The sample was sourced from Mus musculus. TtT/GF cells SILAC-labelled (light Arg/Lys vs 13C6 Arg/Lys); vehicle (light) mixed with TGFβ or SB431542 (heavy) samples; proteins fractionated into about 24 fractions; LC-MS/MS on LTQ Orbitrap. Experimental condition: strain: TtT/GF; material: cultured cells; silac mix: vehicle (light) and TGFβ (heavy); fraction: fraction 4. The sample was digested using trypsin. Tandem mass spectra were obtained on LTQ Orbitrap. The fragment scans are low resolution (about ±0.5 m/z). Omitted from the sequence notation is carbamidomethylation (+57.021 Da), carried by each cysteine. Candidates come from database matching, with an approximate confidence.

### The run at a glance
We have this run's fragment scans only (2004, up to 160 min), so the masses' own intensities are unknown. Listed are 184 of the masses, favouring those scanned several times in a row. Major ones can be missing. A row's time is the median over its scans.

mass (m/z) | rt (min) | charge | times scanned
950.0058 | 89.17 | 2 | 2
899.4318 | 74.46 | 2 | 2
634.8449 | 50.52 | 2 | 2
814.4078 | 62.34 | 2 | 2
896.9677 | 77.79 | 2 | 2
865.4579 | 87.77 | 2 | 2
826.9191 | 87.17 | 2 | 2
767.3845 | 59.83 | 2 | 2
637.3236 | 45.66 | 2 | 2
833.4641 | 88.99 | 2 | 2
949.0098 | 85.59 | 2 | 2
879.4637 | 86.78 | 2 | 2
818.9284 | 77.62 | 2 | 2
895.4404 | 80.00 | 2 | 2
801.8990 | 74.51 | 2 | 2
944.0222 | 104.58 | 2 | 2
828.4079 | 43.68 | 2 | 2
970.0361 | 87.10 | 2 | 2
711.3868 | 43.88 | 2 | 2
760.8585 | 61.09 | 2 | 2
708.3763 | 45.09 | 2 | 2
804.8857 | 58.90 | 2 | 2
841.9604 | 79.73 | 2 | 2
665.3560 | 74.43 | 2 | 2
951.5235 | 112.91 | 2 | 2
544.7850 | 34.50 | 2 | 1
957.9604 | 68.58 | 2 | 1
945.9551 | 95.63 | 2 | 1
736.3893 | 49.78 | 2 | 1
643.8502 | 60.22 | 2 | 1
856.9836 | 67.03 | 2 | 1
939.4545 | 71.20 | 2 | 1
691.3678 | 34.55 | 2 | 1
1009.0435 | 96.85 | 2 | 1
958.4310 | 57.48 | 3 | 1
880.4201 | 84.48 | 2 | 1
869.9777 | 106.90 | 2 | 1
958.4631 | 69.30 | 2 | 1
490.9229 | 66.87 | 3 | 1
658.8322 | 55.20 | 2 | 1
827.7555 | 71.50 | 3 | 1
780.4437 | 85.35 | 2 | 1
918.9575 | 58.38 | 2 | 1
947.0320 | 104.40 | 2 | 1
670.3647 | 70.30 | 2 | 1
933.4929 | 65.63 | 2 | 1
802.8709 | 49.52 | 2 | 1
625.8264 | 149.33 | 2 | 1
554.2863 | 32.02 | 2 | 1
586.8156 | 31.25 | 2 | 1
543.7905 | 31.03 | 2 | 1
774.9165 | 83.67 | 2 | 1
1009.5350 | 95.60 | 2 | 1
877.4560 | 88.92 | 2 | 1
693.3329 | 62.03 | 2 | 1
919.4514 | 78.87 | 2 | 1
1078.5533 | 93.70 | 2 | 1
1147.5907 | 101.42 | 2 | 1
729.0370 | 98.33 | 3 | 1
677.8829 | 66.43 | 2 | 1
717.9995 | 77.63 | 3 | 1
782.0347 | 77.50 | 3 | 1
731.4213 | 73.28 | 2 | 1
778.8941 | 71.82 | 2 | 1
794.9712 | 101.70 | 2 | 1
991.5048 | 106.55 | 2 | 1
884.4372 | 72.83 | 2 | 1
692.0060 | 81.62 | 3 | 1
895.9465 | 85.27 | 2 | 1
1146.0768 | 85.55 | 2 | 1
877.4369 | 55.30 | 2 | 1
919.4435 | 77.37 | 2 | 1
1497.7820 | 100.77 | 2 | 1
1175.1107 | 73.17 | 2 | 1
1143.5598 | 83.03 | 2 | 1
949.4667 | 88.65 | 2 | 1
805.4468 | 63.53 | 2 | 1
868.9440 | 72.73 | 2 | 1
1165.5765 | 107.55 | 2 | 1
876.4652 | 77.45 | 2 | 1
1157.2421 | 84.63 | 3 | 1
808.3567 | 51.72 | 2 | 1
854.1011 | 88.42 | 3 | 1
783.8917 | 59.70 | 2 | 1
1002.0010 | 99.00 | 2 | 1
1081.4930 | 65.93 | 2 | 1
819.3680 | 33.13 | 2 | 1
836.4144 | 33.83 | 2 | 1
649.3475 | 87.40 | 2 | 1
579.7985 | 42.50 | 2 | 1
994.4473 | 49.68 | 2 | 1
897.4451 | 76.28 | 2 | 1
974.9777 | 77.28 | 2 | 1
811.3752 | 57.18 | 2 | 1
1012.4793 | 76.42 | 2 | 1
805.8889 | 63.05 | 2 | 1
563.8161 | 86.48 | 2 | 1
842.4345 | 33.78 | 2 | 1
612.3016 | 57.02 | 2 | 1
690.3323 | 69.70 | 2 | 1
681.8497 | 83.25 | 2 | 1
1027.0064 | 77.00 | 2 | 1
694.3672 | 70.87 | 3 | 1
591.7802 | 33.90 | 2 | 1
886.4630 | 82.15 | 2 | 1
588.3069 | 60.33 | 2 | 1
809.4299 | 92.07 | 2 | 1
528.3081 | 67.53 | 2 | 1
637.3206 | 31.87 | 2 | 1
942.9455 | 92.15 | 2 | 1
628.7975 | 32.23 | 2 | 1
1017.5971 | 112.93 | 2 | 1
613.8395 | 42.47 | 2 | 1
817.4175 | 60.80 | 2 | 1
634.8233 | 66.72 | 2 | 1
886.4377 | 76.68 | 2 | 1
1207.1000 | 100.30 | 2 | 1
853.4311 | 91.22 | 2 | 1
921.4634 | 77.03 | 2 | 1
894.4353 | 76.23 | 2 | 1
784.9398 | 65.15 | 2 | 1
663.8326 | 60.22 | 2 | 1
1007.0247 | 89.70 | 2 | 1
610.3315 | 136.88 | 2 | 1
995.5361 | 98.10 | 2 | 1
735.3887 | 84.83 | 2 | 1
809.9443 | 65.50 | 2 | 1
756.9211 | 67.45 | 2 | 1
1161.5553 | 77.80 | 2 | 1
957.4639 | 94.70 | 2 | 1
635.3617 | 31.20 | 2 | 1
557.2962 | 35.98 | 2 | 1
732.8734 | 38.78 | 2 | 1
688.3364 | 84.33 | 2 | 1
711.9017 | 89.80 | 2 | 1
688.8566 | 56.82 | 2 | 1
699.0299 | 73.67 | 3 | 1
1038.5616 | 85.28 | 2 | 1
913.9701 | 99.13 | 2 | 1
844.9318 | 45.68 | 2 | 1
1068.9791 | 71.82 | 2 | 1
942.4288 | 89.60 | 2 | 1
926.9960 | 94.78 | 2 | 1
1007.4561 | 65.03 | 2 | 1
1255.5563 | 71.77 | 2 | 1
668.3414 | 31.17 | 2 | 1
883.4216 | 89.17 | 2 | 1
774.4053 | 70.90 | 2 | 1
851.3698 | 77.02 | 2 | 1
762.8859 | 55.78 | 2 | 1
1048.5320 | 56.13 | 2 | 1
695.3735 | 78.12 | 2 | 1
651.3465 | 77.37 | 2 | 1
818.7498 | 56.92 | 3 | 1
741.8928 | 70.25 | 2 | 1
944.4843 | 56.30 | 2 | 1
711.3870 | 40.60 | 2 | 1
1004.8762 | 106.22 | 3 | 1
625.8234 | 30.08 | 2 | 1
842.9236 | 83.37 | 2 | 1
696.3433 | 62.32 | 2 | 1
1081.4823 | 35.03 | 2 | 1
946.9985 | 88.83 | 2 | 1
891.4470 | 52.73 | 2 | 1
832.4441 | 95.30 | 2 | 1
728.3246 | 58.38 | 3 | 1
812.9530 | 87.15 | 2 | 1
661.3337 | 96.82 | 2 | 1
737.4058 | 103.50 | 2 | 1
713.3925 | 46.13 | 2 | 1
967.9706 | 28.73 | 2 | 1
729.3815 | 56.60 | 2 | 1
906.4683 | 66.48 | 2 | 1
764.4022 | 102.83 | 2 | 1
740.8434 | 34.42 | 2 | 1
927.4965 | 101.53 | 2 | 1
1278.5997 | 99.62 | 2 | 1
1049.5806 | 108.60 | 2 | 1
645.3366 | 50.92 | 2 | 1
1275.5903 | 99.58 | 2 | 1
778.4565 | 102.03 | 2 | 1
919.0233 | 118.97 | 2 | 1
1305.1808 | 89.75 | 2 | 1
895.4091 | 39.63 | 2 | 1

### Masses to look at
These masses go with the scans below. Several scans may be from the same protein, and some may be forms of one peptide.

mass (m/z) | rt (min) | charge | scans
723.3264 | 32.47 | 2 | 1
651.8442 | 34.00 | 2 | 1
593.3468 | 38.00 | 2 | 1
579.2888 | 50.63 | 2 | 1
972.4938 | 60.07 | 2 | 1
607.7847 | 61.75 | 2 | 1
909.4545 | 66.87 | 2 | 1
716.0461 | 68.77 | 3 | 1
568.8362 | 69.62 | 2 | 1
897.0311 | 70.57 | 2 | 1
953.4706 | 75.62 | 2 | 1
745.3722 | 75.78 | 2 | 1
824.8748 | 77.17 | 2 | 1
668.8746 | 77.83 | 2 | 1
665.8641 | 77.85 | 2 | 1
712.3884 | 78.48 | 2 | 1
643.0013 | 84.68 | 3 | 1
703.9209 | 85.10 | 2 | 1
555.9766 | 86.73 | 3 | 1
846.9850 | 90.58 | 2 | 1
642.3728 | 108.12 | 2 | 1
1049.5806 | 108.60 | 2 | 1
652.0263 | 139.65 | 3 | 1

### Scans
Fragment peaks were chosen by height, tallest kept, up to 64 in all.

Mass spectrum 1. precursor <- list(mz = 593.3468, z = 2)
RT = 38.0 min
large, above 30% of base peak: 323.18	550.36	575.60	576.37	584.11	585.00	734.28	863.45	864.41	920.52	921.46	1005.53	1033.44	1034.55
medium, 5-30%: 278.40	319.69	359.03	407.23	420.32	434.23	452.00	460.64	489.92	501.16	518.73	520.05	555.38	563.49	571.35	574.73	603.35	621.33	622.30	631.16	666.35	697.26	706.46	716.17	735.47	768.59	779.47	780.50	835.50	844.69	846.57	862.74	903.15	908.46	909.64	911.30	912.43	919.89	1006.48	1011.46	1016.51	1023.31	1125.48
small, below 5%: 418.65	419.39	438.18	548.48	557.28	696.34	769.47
Peak assignments: y3 (323.18), y6 (666.35), y7 (779.47), y8 (908.46), b3 (407.23), b5 (621.33), b6 (734.28), b7 (863.45), b8 (920.52), b9 (1033.44), y4-H2O (434.23), b5-H2O (603.35), b9-NH3 (1016.51), a6 (706.46), a7 (835.50), precursor-H2O²⁺ (584.11), b5 13C (622.30), b6 13C (735.47), y7 13C (780.50), b7 13C (864.41), y8 13C (909.64), b8 13C (921.46), b9 13C (1034.55)
Putative IDs:
- R[Label:13C(6)]DELTLEGIK[Label:13C(6)] | 99%
Protein: Eukaryotic initiation factor 4A-III (Eif4a3, Q91VC3)

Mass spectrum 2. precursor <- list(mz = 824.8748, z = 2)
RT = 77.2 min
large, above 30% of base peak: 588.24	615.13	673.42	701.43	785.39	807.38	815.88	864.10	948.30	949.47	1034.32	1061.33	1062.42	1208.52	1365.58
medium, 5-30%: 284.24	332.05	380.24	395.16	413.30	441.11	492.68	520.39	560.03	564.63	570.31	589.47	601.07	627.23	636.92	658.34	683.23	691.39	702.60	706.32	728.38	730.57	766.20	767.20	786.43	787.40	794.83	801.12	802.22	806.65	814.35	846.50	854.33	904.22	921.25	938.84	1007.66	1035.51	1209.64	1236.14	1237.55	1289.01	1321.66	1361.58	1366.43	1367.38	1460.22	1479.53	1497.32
Peak assignments: y2 (284.24), y3 (413.30), y5 (615.13), y6 (728.38), y7 (785.39), y8 (948.30), y9 (1061.33), y10 (1208.52), y11²⁺ (673.42), b4 (441.11), b5 (588.24), b6 (701.43), b7 (864.10), b8 (921.25), b9 (1034.32), b12 (1365.58), y3-H2O (395.16), y7-H2O (767.20), b6-H2O (683.23), a5 (560.03), precursor-H2O²⁺ (815.88), b6 13C (702.60), y7 13C (786.43), y8 13C (949.47), b9 13C (1035.51), y10 13C (1209.64), b12 13C (1366.43)
Putative IDs:
- GMDHFLYGLSDEMK[Label:13C(6)] | 99%
Protein: Presequence protease, mitochondrial (Pitrm1, Q8K411)

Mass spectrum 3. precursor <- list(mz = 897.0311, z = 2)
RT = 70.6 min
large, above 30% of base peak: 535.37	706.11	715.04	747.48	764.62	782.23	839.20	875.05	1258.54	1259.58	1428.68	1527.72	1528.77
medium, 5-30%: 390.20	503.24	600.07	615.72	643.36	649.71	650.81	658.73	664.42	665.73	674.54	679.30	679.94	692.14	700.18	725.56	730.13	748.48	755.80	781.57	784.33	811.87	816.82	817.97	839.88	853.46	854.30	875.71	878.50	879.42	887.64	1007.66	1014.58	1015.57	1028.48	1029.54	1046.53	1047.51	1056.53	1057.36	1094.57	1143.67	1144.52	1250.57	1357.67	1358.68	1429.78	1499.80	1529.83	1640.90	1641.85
Peak assignments: y5 (535.37), y10 (1046.53), y13²⁺ (725.56), y14²⁺ (782.23), b6 (747.48), b9 (1014.58), b10 (1143.67), b11 (1258.54), b12 (1357.67), b13 (1428.68), b13²⁺ (715.04), b14 (1527.72), b14²⁺ (764.62), b15 (1640.90), y10-H2O (1028.48), b6 13C (748.48), b9 13C (1015.57), y10 13C (1047.51), b10 13C (1144.52), b11 13C (1259.58), b12 13C (1358.68), b13 13C (1429.78), b14 13C (1528.77), b15 13C (1641.85)
Putative IDs:
- TELLQR[Label:13C(6)]PGIEDVAVLK[Label:13C(6)] | 99%
Protein: Early endosome antigen 1 (Eea1, Q8BL66)

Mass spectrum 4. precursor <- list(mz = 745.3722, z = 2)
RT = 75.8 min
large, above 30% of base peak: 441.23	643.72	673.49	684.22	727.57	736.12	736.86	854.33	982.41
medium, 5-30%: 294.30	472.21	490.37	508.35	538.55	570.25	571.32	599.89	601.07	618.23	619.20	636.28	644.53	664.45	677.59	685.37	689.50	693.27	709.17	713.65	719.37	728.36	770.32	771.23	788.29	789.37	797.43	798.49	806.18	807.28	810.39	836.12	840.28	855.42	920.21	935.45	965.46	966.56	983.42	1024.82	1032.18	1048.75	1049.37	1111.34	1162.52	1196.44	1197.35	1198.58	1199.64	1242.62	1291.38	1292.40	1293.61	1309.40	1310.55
Peak assignments: y2 (294.30), y3 (441.23), y4 (570.25), y5 (684.22), y6 (797.43), y7 (854.33), y8 (982.41), y9 (1111.34), y10 (1198.58), y10²⁺ (599.89), y11²⁺ (673.49), b5 (508.35), b6 (636.28), b7 (693.27), b8 (806.18), b9 (920.21), b10 (1049.37), b11 (1196.44), b12 (1309.40), y8-NH3 (965.46), y11-H2O²⁺ (664.45), b6-H2O (618.23), b8-H2O (788.29), b12-H2O (1291.38), b12-NH3 (1292.40), precursor-H2O²⁺ (736.12), y4 13C (571.32), y5 13C (685.37), b8-H2O 13C (789.37), y6 13C (798.49), b8 13C (807.28), y7 13C (855.42), y8-NH3 13C (966.56), y8 13C (983.42), b11 13C (1197.35), y10 13C (1199.64), b12 13C (1310.55)
Putative IDs:
- GSFSEQGINEFLR[Label:13C(6)] | 99%
Protein: Protein disulfide-isomerase A6 (Pdia6, Q3TML0)

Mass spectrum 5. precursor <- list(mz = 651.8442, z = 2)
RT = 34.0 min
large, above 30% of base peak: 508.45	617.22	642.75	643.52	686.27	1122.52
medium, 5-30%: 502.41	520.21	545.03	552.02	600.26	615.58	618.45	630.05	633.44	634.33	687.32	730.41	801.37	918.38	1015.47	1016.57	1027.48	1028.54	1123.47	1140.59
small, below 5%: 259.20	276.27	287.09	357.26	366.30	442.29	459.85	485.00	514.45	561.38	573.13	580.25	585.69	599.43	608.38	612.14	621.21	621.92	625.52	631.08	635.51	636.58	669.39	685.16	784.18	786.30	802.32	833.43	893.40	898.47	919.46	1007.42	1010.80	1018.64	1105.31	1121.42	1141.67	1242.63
Peak assignments: y4 (573.13), y5 (686.27), y6 (801.37), y8 (1027.48), y9 (1140.59), b2 (276.27), b4 (502.41), b5 (617.22), b6 (730.41), b7 (893.40), b8 (1007.42), b9 (1122.52), y5-NH3 (669.39), b2-NH3 (259.20), b5-H2O (599.43), b5-NH3 (600.26), precursor-H2O²⁺ (642.75), y5 13C (687.32), y6 13C (802.32), y8 13C (1028.54), b9 13C (1123.47), y9 13C (1141.67)
Putative IDs:
- R[Label:13C(6)]LPEDLYNDR[Label:13C(6)] | 99%
Protein: Cytochrome b-c1 complex subunit 7 (Uqcrb, Q9D855)

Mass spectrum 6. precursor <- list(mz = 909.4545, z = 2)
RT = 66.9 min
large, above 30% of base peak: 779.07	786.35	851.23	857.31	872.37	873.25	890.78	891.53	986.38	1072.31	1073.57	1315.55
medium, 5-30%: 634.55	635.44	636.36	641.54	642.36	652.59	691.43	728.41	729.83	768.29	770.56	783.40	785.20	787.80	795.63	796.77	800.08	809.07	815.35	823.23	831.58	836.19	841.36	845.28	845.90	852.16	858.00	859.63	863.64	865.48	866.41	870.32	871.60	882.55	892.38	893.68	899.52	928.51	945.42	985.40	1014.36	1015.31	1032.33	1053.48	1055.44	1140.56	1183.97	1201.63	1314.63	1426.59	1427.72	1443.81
Peak assignments: y5 (642.36), y7 (786.35), y8 (873.25), y9 (986.38), y10 (1073.57), y11 (1201.63), y12 (1315.55), b8 (945.42), b9 (1032.33), y7-H2O (768.29), y10-H2O (1055.44), y13-H2O (1426.59), b6-NH3 (728.41), b7-NH3 (815.35), b8-NH3 (928.51)
Putative IDs:
- FLLENQSLSGSCESLK[Label:13C(6)] | 99%
Protein: Golgb1 protein (Golgb1, B2RWW2)

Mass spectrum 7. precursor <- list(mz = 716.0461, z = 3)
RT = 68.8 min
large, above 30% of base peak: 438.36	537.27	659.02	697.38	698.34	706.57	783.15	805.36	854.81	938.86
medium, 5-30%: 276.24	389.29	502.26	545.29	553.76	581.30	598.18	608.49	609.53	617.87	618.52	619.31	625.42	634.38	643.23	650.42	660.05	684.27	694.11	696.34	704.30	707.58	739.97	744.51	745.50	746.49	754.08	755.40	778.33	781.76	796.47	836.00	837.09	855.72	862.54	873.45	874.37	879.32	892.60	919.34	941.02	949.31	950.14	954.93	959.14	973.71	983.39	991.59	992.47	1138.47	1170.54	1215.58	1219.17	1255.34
Peak assignments: y4 (438.36), y5 (537.27), y6 (650.42), y7 (778.33), y10²⁺ (598.18), y12²⁺ (696.34), y14²⁺ (783.15), y17²⁺ (938.86), b6 (581.30), b8 (755.40), b15²⁺ (805.36), b16²⁺ (854.81), b17²⁺ (919.34), b18²⁺ (954.93), b19²⁺ (983.39), b15-H2O²⁺ (796.47), y13²⁺ or b14-H2O²⁺ (739.97)
Putative IDs:
- VVAPTISSPVCQEQLVEAGR[Label:13C(6)] | 90%
Protein: Talin-1 (Tln1, P26039)

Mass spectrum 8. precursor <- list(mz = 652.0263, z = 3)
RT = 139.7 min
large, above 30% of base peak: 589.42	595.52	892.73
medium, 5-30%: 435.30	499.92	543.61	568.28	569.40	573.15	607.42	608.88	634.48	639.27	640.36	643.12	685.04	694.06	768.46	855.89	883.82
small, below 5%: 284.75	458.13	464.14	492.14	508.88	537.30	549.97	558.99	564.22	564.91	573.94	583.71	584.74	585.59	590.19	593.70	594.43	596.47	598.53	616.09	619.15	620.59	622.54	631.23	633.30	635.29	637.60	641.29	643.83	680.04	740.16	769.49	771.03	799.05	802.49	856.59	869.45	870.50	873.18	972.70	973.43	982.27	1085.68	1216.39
Peak assignments: y5 (568.28), y6 (639.27), y7 (768.46), y8 (869.45), y16²⁺ (892.73), y16³⁺ (595.52), b10 (1085.68), b13²⁺ (694.06), b15²⁺ (799.05), b16²⁺ (855.89), y16-H2O³⁺ (589.42), b6-H2O (631.23), y16-H2O²⁺ or y16-NH3²⁺ (883.82), y5 13C (569.40), y7 13C (769.49)
Putative IDs:
- VAPDEHPILLTEAPLNPK | 35%
- VAPEEHPVLLTEAPLNPK | 10%
Protein: Beta-actin-like protein 2 (Actbl2, Q8BFZ3), if the peptide is right

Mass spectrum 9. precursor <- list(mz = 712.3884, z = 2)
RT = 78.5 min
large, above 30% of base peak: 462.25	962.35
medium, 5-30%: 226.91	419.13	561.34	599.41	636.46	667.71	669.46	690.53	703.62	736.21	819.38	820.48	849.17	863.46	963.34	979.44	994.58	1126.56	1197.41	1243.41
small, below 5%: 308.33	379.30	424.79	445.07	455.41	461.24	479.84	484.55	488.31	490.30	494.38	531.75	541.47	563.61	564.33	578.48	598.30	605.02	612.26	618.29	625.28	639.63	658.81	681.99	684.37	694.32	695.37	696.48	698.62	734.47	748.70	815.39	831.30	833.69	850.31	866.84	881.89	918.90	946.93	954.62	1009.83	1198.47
Peak assignments: y4 (462.25), y5 (561.34), y6 (690.53), y7 (819.38), y8 (979.44), y9 (1126.56), y10 (1197.41), b6 (734.47), b7 (863.46), b8 (962.35), b11 (1243.41), precursor-H2O²⁺ (703.62), y7 13C (820.48), b8 13C (963.34), y10 13C (1198.47)
Putative IDs:
- LIAFCEEVPALR[Label:13C(6)] | 99%
Protein: Interferon-activable protein 204 (Ifi204, P0DOV2)

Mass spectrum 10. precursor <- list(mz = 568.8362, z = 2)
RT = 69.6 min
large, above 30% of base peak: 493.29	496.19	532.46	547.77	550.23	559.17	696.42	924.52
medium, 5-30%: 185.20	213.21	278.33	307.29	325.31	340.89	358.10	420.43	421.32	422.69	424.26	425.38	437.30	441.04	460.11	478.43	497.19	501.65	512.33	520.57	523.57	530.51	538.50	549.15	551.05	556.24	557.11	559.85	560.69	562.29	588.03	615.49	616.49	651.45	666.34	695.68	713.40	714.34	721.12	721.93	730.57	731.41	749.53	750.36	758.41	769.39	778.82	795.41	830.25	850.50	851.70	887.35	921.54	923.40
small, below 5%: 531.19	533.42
Peak assignments: y3 (307.29), y4 (420.43), y5 (549.15), y6 (696.42), y7 (795.41), y8 (924.52), y9²⁺ (512.33), b2 (213.21), b4 (441.04), b7 (830.25), b8 (887.35), a2 (185.20), precursor-H2O²⁺ (559.85)
Putative IDs:
- IVEVFEIGPK[Label:13C(6)] | 99%
Protein: Collagen alpha-1(XII) chain (Col12a1, Q60847)

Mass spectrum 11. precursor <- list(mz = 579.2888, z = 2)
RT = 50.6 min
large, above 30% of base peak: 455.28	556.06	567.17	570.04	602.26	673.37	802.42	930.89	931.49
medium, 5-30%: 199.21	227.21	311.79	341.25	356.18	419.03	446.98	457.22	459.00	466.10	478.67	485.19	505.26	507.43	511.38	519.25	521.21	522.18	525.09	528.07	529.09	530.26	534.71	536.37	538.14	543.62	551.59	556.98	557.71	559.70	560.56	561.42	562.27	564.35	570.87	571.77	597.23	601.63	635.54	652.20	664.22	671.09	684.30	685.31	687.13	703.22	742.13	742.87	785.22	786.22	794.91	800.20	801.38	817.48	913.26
Peak assignments: y2 (341.25), y3 (455.28), y4 (602.26), y5 (673.37), y6 (802.42), y7 (931.49), b2 (227.21), b3 (356.18), b4 (485.19), b7 (817.48), b6-H2O (685.31), a2 (199.21), precursor-H2O²⁺ (570.04)
Putative IDs:
- LLEEAFNCR[Label:13C(6)] | 99%
Protein: Thimet oligopeptidase (Thop1, Q8C1A5)

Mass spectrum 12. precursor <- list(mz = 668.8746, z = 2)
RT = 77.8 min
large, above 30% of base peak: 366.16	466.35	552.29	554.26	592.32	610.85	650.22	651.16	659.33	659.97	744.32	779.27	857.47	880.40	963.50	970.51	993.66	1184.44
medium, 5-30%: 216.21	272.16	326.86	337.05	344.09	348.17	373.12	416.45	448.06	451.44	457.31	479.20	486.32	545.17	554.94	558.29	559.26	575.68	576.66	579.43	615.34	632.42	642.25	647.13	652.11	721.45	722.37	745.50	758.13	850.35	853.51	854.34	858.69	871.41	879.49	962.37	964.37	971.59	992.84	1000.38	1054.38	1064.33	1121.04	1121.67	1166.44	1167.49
Peak assignments: y3 (337.05), y4 (466.35), y5 (579.43), y6 (650.22), y7 (779.27), y8 (880.40), y9 (993.66), y10 (1121.67), b2 (216.21), b3 (344.09), b4 (457.31), b5 (558.29), b7 (758.13), b8 (871.41), b9 (1000.38), b11 (1184.44), y6-H2O (632.42), b8-H2O (853.51), b10-NH3 (1054.38), b11-H2O (1166.44), b11-NH3 (1167.49), precursor-H2O²⁺ (659.97)
Putative IDs:
- TNQLTEALEAIK[Label:13C(6)] | 99%
Protein: Golgb1 protein (Golgb1, B2RWW2)

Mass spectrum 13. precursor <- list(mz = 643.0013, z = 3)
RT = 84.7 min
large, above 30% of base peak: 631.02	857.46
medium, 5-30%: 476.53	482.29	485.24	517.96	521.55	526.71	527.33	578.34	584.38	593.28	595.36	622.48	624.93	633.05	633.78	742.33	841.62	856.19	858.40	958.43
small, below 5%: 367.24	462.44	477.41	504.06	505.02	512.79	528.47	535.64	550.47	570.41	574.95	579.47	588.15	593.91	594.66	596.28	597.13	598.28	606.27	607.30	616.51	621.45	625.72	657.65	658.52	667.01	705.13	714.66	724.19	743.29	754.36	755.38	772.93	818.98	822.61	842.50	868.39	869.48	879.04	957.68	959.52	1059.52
Peak assignments: y3 (367.24), y4 (482.29), y5 (595.36), y6 (742.33), y7 (857.46), y8 (958.43), y9 (1059.52), b6 (754.36), b7 (868.39), b8²⁺ (485.24), b10²⁺ (593.28), b9-H2O²⁺ (526.71), b10-H2O²⁺ (584.38), b8-H2O²⁺ or b8-NH3²⁺ (476.53), y5 13C (596.28), y6 13C (743.29), b6 13C (755.38), y7 13C (858.40), b7 13C (869.48), y8 13C (959.52)
Putative IDs:
- LNEHFLNTTDFLDTIK[Label:13C(6)] | 99%
Protein: Isocitrate dehydrogenase [NADP], mitochondrial (Idh2, P54071)

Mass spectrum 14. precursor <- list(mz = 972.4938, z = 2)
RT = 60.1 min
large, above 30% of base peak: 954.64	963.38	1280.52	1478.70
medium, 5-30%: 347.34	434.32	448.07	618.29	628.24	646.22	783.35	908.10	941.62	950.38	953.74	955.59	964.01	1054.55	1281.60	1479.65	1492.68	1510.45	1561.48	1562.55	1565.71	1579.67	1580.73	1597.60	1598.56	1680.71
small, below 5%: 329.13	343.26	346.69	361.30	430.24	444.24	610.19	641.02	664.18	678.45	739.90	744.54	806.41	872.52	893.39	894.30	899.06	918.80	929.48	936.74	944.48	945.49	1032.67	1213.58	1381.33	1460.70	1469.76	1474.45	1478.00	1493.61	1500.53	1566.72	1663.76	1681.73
Peak assignments: y3 (347.34), y4 (434.32), y6 (678.45), y7 (806.41), y8 (953.74), y9 (1054.55), y11 (1280.52), y11²⁺ (641.02), y13 (1478.70), y13²⁺ (739.90), y14 (1565.71), y14²⁺ (783.35), y15 (1680.71), y16²⁺ (908.10), b6 (664.18), b14 (1597.60), y3-H2O (329.13), y13-H2O (1460.70), y15-NH3 (1663.76), b3-H2O (361.30), b4-H2O (448.07), b6-H2O (646.22), b8-H2O (872.52), b13-H2O (1492.68), b14-H2O (1579.67), precursor-H2O²⁺ (963.38), y11 13C (1281.60), y13 13C (1479.65), y14 13C (1566.72), b14 13C (1598.56), y15 13C (1681.73)
Putative IDs:
- EK[Label:13C(6)]DSPTPETFQMLSPPK[Label:13C(6)] | 99%
Protein: procollagen-lysine 5-dioxygenase (Plod2, E9Q718)

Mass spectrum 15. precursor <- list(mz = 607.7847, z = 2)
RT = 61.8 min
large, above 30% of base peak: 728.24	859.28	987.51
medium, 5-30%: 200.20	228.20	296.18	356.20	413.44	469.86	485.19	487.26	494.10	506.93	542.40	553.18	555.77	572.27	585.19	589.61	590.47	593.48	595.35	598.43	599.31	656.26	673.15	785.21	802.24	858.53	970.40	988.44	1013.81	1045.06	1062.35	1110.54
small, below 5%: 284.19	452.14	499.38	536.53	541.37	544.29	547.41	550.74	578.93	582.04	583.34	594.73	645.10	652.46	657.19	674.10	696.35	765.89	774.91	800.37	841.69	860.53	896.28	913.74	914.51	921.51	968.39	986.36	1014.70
Peak assignments: y2 (284.19), y4 (542.40), y5 (728.24), y6 (859.28), y7 (987.51), y7²⁺ (494.10), b2 (228.20), b3 (356.20), b4 (487.26), b5 (673.15), b6 (802.24), b8 (1062.35), y7-NH3 (970.40), b5-NH3 (656.26), a2 (200.20), b5 13C (674.10), y7 13C (988.44)
Putative IDs:
- NLQMWEEMK[Label:13C(6)] | 99%
Protein: Bifunctional glutamate/proline--tRNA ligase (Eprs1, Q8CGC7)

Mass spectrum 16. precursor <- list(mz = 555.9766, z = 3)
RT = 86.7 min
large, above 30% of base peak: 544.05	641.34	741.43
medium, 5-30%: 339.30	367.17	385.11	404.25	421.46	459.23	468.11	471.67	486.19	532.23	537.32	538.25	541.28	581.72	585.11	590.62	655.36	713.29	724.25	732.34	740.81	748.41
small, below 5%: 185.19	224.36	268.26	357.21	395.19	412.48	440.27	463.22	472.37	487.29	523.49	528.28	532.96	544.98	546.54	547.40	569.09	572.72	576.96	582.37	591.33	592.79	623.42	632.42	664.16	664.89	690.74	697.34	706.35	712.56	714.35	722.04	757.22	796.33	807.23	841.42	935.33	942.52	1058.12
Peak assignments: y4 (486.19), y5 (585.11), y6 (713.29), y7 (841.42), y8²⁺ (471.67), y10²⁺ (592.79), y11²⁺ (641.34), y12²⁺ (690.74), y13²⁺ (741.43), b4 (385.11), b7 (724.25), b10²⁺ (541.28), y13-H2O²⁺ (732.34), b4-H2O (367.17), b7-H2O (706.35), b10-H2O²⁺ (532.23), b11-H2O²⁺ (581.72), b14-H2O²⁺ (748.41), y4 13C (487.29), y6 13C (714.35)
Putative IDs:
- ALTVPELTQQVFDAK[Label:13C(6)] | 99%
Protein: Tubulin beta-5 chain (Tubb5, P99024)

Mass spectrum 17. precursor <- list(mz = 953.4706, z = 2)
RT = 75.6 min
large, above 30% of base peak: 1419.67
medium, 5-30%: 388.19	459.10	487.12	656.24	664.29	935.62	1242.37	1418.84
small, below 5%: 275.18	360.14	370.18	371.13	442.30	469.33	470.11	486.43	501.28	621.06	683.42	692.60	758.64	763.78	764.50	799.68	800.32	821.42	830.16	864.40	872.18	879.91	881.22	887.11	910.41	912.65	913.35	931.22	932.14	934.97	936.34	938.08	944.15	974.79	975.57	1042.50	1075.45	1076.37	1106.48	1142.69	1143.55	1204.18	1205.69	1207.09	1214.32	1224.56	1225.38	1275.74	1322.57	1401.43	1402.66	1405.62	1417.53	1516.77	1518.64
Peak assignments: y4 (501.28), y5 (664.29), y7 (864.40), y9 (1106.48), y12 (1419.67), y13 (1518.64), b3 (388.19), b4 (487.12), b11 (1242.37), b12 (1405.62), b11-H2O (1224.56), a4 (459.10), b11-H2O 13C (1225.38)
Putative IDs:
- CNLVPTDEITVYYNAK[Label:13C(6)] | 99%
Protein: Isoleucine--tRNA ligase, cytoplasmic (Iars1, Q8BU30)

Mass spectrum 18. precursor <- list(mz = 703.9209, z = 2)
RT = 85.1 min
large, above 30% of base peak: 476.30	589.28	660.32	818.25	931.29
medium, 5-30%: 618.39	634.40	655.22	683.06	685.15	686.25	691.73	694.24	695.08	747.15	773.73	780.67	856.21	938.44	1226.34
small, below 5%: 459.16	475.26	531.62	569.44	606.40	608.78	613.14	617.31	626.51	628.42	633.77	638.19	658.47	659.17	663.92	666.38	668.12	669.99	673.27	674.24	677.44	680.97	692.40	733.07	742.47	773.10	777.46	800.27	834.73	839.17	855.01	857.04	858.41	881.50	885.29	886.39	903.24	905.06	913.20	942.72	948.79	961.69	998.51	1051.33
Peak assignments: y4 (476.30), y5 (589.28), y6 (660.32), y8 (886.39), b5 (634.40), b6 (747.15), b7 (818.25), b8 (931.29), b11 (1226.34), y4-NH3 (459.16), y9-NH3 (998.51), b7-H2O (800.27), precursor-H2O²⁺ (695.08)
Putative IDs:
- VYEELLAIPVVR[Label:13C(6)] | 99%
Protein: Bifunctional glutamate/proline--tRNA ligase (Eprs1, Q8CGC7)

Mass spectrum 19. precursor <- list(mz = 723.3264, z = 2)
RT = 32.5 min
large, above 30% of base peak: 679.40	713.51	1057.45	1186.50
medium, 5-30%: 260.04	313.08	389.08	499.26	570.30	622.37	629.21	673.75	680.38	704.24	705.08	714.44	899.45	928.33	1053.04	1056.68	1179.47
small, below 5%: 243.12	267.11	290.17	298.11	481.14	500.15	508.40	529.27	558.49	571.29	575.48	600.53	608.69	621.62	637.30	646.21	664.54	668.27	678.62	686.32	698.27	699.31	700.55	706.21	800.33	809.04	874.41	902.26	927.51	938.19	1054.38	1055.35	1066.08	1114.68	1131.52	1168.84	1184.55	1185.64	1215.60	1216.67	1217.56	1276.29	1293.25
Peak assignments: y2 (267.11), y4 (508.40), y5 (637.30), y6 (800.33), y8 (1057.45), y8²⁺ (529.27), y9 (1186.50), y10²⁺ (673.75), b2 (260.04), b3 (389.08), b5 (646.21), b7 (938.19), b9 (1179.47)
Putative IDs:
- VCEPCYEQLNK[Label:13C(6)] | 99%
Protein: Hepatocyte growth factor-regulated tyrosine kinase substrate (Hgs, Q99LI8)

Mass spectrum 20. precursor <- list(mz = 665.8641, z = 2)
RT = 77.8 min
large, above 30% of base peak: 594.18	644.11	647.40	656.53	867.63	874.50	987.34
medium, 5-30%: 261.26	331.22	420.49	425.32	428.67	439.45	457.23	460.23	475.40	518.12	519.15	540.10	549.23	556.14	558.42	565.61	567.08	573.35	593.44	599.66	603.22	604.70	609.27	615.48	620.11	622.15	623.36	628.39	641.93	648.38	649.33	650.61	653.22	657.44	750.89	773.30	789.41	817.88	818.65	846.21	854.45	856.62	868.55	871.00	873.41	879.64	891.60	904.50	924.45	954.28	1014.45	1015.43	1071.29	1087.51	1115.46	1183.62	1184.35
Relative to scan 12, this peptide measures about 6.02 Da lighter. The peaks in common include scan 12's b4 and b11. Moved by the same mass: that scan's y3 to 331.22, y4 to 460.23, y5 to 573.35, y6 to 644.11, y7 to 773.30.
Peak assignments: y3 (331.22), y4 (460.23), y5 (573.35), y6 (644.11), y7 (773.30), y8 (874.50), y9 (987.34), y10 (1115.46), y11²⁺ (615.48), b4 (457.23), b10 (1071.29), b11 (1184.35), y5-NH3 (556.14), b5-H2O (540.10), b8-NH3 (854.45), precursor-H2O²⁺ (656.53)
Putative IDs:
- TNQLTEALEAIK | 99%
Protein: Golgb1 protein (Golgb1, B2RWW2)

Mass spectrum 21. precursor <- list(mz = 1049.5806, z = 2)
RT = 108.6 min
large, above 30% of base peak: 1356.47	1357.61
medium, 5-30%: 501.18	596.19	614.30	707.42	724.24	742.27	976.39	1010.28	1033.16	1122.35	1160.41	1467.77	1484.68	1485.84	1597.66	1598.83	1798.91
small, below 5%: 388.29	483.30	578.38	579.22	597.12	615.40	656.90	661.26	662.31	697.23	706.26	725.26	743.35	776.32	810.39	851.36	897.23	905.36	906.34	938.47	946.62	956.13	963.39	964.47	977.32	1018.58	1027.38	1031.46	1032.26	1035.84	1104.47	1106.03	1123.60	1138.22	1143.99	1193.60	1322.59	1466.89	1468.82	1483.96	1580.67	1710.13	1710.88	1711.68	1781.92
Peak assignments: y5 (661.26), y6 (776.32), y7 (905.36), y8 (976.39), y10 (1160.41), y12 (1356.47), y13 (1484.68), y14 (1597.66), y15 (1710.88), b5 (501.18), b6 (614.30), b7 (742.27), b9 (938.47), b11 (1122.35), b12 (1193.60), b13 (1322.59), b17 (1798.91), y13-NH3 (1467.77), b5-H2O (483.30), b6-H2O (596.19), b7-H2O (724.24), b6 13C (615.40), b7 13C (743.35), y8 13C (977.32), y12 13C (1357.61), y13-NH3 13C (1468.82), y13 13C (1485.84), y14 13C (1598.83), y15 13C (1711.68)
Putative IDs:
- TSQAILQPVLAAEDFTIFK[Label:13C(6)] | 99%
Protein: Cilia- and flagella-associated protein 36 (Cfap36, Q8C6E0)

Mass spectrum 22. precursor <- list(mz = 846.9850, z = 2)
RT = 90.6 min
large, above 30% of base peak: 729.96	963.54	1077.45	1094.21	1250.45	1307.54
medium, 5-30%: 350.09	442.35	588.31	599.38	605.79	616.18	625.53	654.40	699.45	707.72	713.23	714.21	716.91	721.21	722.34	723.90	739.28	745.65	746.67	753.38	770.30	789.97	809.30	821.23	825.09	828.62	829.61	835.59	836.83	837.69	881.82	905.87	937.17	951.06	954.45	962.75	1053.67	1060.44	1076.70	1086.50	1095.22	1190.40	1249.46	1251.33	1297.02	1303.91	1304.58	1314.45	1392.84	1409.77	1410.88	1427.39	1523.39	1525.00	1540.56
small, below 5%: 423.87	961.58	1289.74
Peak assignments: y6 (722.34), y7 (835.59), y9 (963.54), y10 (1077.45), y11 (1190.40), y12 (1304.58), y13²⁺ (716.91), b5 (616.18), b6 (729.96), b10 (1086.50), b12 (1314.45), b14 (1540.56), y10-NH3 (1060.44), y13-H2O²⁺ (707.72), b6-NH3 (713.23), b7-NH3 (770.30), b9-NH3 (954.45), b13-H2O (1409.77), a5 (588.31), precursor-H2O²⁺ (837.69), b6-NH3 13C (714.21), b13-H2O 13C (1410.88)
Putative IDs:
- IFQNLNGALDEVILK[Label:13C(6)] | 99%
Protein: Multifunctional procollagen lysine hydroxylase and glycosyltransferase LH3 (Plod3, Q9R0E1)

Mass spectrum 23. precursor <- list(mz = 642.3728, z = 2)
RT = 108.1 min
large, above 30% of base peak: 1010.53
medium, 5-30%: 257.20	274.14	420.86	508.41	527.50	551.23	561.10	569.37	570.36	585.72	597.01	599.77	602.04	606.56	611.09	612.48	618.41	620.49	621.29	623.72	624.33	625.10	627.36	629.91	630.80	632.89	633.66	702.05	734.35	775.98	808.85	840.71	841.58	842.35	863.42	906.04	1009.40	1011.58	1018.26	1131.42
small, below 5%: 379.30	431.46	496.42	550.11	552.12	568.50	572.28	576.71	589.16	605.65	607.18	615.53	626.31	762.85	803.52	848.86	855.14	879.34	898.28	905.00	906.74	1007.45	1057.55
Peak assignments: y3 (379.30), y4 (508.41), y5 (621.29), y6 (734.35), y7 (863.42), y8 (1010.53), y9²⁺ (585.72), b2 (274.14), b4 (550.11), b8 (1018.26), b9 (1131.42), y8 13C (1011.58)
Putative IDs:
- ICFELLELLK[Label:13C(6)] | 99%
Protein: Splicing factor 3B subunit 1 (Sf3b1, Q99NB9)

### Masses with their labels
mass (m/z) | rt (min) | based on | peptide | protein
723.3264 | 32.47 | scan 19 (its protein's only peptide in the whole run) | VCEPCYEQLNK[Label:13C(6)] | Hgs (rests on one peptide)
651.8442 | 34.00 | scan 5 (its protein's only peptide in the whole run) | R[Label:13C(6)]LPEDLYNDR[Label:13C(6)] | Uqcrb (rests on one peptide)
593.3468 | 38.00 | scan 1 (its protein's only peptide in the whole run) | R[Label:13C(6)]DELTLEGIK[Label:13C(6)] | Eif4a3 (rests on one peptide)
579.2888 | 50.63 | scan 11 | LLEEAFNCR[Label:13C(6)] | Thop1
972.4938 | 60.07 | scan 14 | EK[Label:13C(6)]DSPTPETFQMLSPPK[Label:13C(6)] | Plod2
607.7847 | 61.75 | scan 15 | NLQMWEEMK[Label:13C(6)] | Eprs1
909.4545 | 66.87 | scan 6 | FLLENQSLSGSCESLK[Label:13C(6)] | Golgb1
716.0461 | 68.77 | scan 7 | VVAPTISSPVCQEQLVEAGR[Label:13C(6)] | Tln1
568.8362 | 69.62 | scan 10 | IVEVFEIGPK[Label:13C(6)] | Col12a1
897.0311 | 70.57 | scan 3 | TELLQR[Label:13C(6)]PGIEDVAVLK[Label:13C(6)] | Eea1
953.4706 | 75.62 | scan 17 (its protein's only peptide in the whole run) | CNLVPTDEITVYYNAK[Label:13C(6)] | Iars1 (rests on one peptide)
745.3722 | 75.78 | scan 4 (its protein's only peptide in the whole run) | GSFSEQGINEFLR[Label:13C(6)] | Pdia6 (rests on one peptide)
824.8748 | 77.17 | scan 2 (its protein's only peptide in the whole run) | GMDHFLYGLSDEMK[Label:13C(6)] | Pitrm1 (rests on one peptide)
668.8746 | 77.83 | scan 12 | TNQLTEALEAIK[Label:13C(6)] | Golgb1
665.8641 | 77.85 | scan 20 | TNQLTEALEAIK | Golgb1
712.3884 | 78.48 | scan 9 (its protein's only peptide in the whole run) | LIAFCEEVPALR[Label:13C(6)] | Ifi204 (rests on one peptide)
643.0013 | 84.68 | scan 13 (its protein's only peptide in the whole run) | LNEHFLNTTDFLDTIK[Label:13C(6)] | Idh2 (rests on one peptide)
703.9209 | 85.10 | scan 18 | VYEELLAIPVVR[Label:13C(6)] | Eprs1
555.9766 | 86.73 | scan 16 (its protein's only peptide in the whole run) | ALTVPELTQQVFDAK[Label:13C(6)] | Tubb5 (rests on one peptide)
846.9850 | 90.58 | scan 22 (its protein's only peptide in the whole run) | IFQNLNGALDEVILK[Label:13C(6)] | Plod3 (rests on one peptide)
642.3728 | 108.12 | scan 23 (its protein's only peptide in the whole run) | ICFELLELLK[Label:13C(6)] | Sf3b1 (rests on one peptide)
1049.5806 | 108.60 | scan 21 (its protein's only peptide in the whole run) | TSQAILQPVLAAEDFTIFK[Label:13C(6)] | Cfap36 (rests on one peptide)
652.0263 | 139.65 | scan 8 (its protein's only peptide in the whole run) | VAPDEHPILLTEAPLNPK (only a guess) | Actbl2, if the peptide is right (rests on one peptide)

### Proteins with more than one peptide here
- Scans 6, 12 and 20: 2 peptides of Golgb1 protein (Golgb1, B2RWW2). These scans cover residues 1547-1562 and 2426-2437 of its 3238 residues.
- Scans 15 and 18: 2 peptides of Bifunctional glutamate/proline--tRNA ligase (Eprs1, Q8CGC7). These scans cover residues 319-327 and 1196-1207 of its 1512 residues.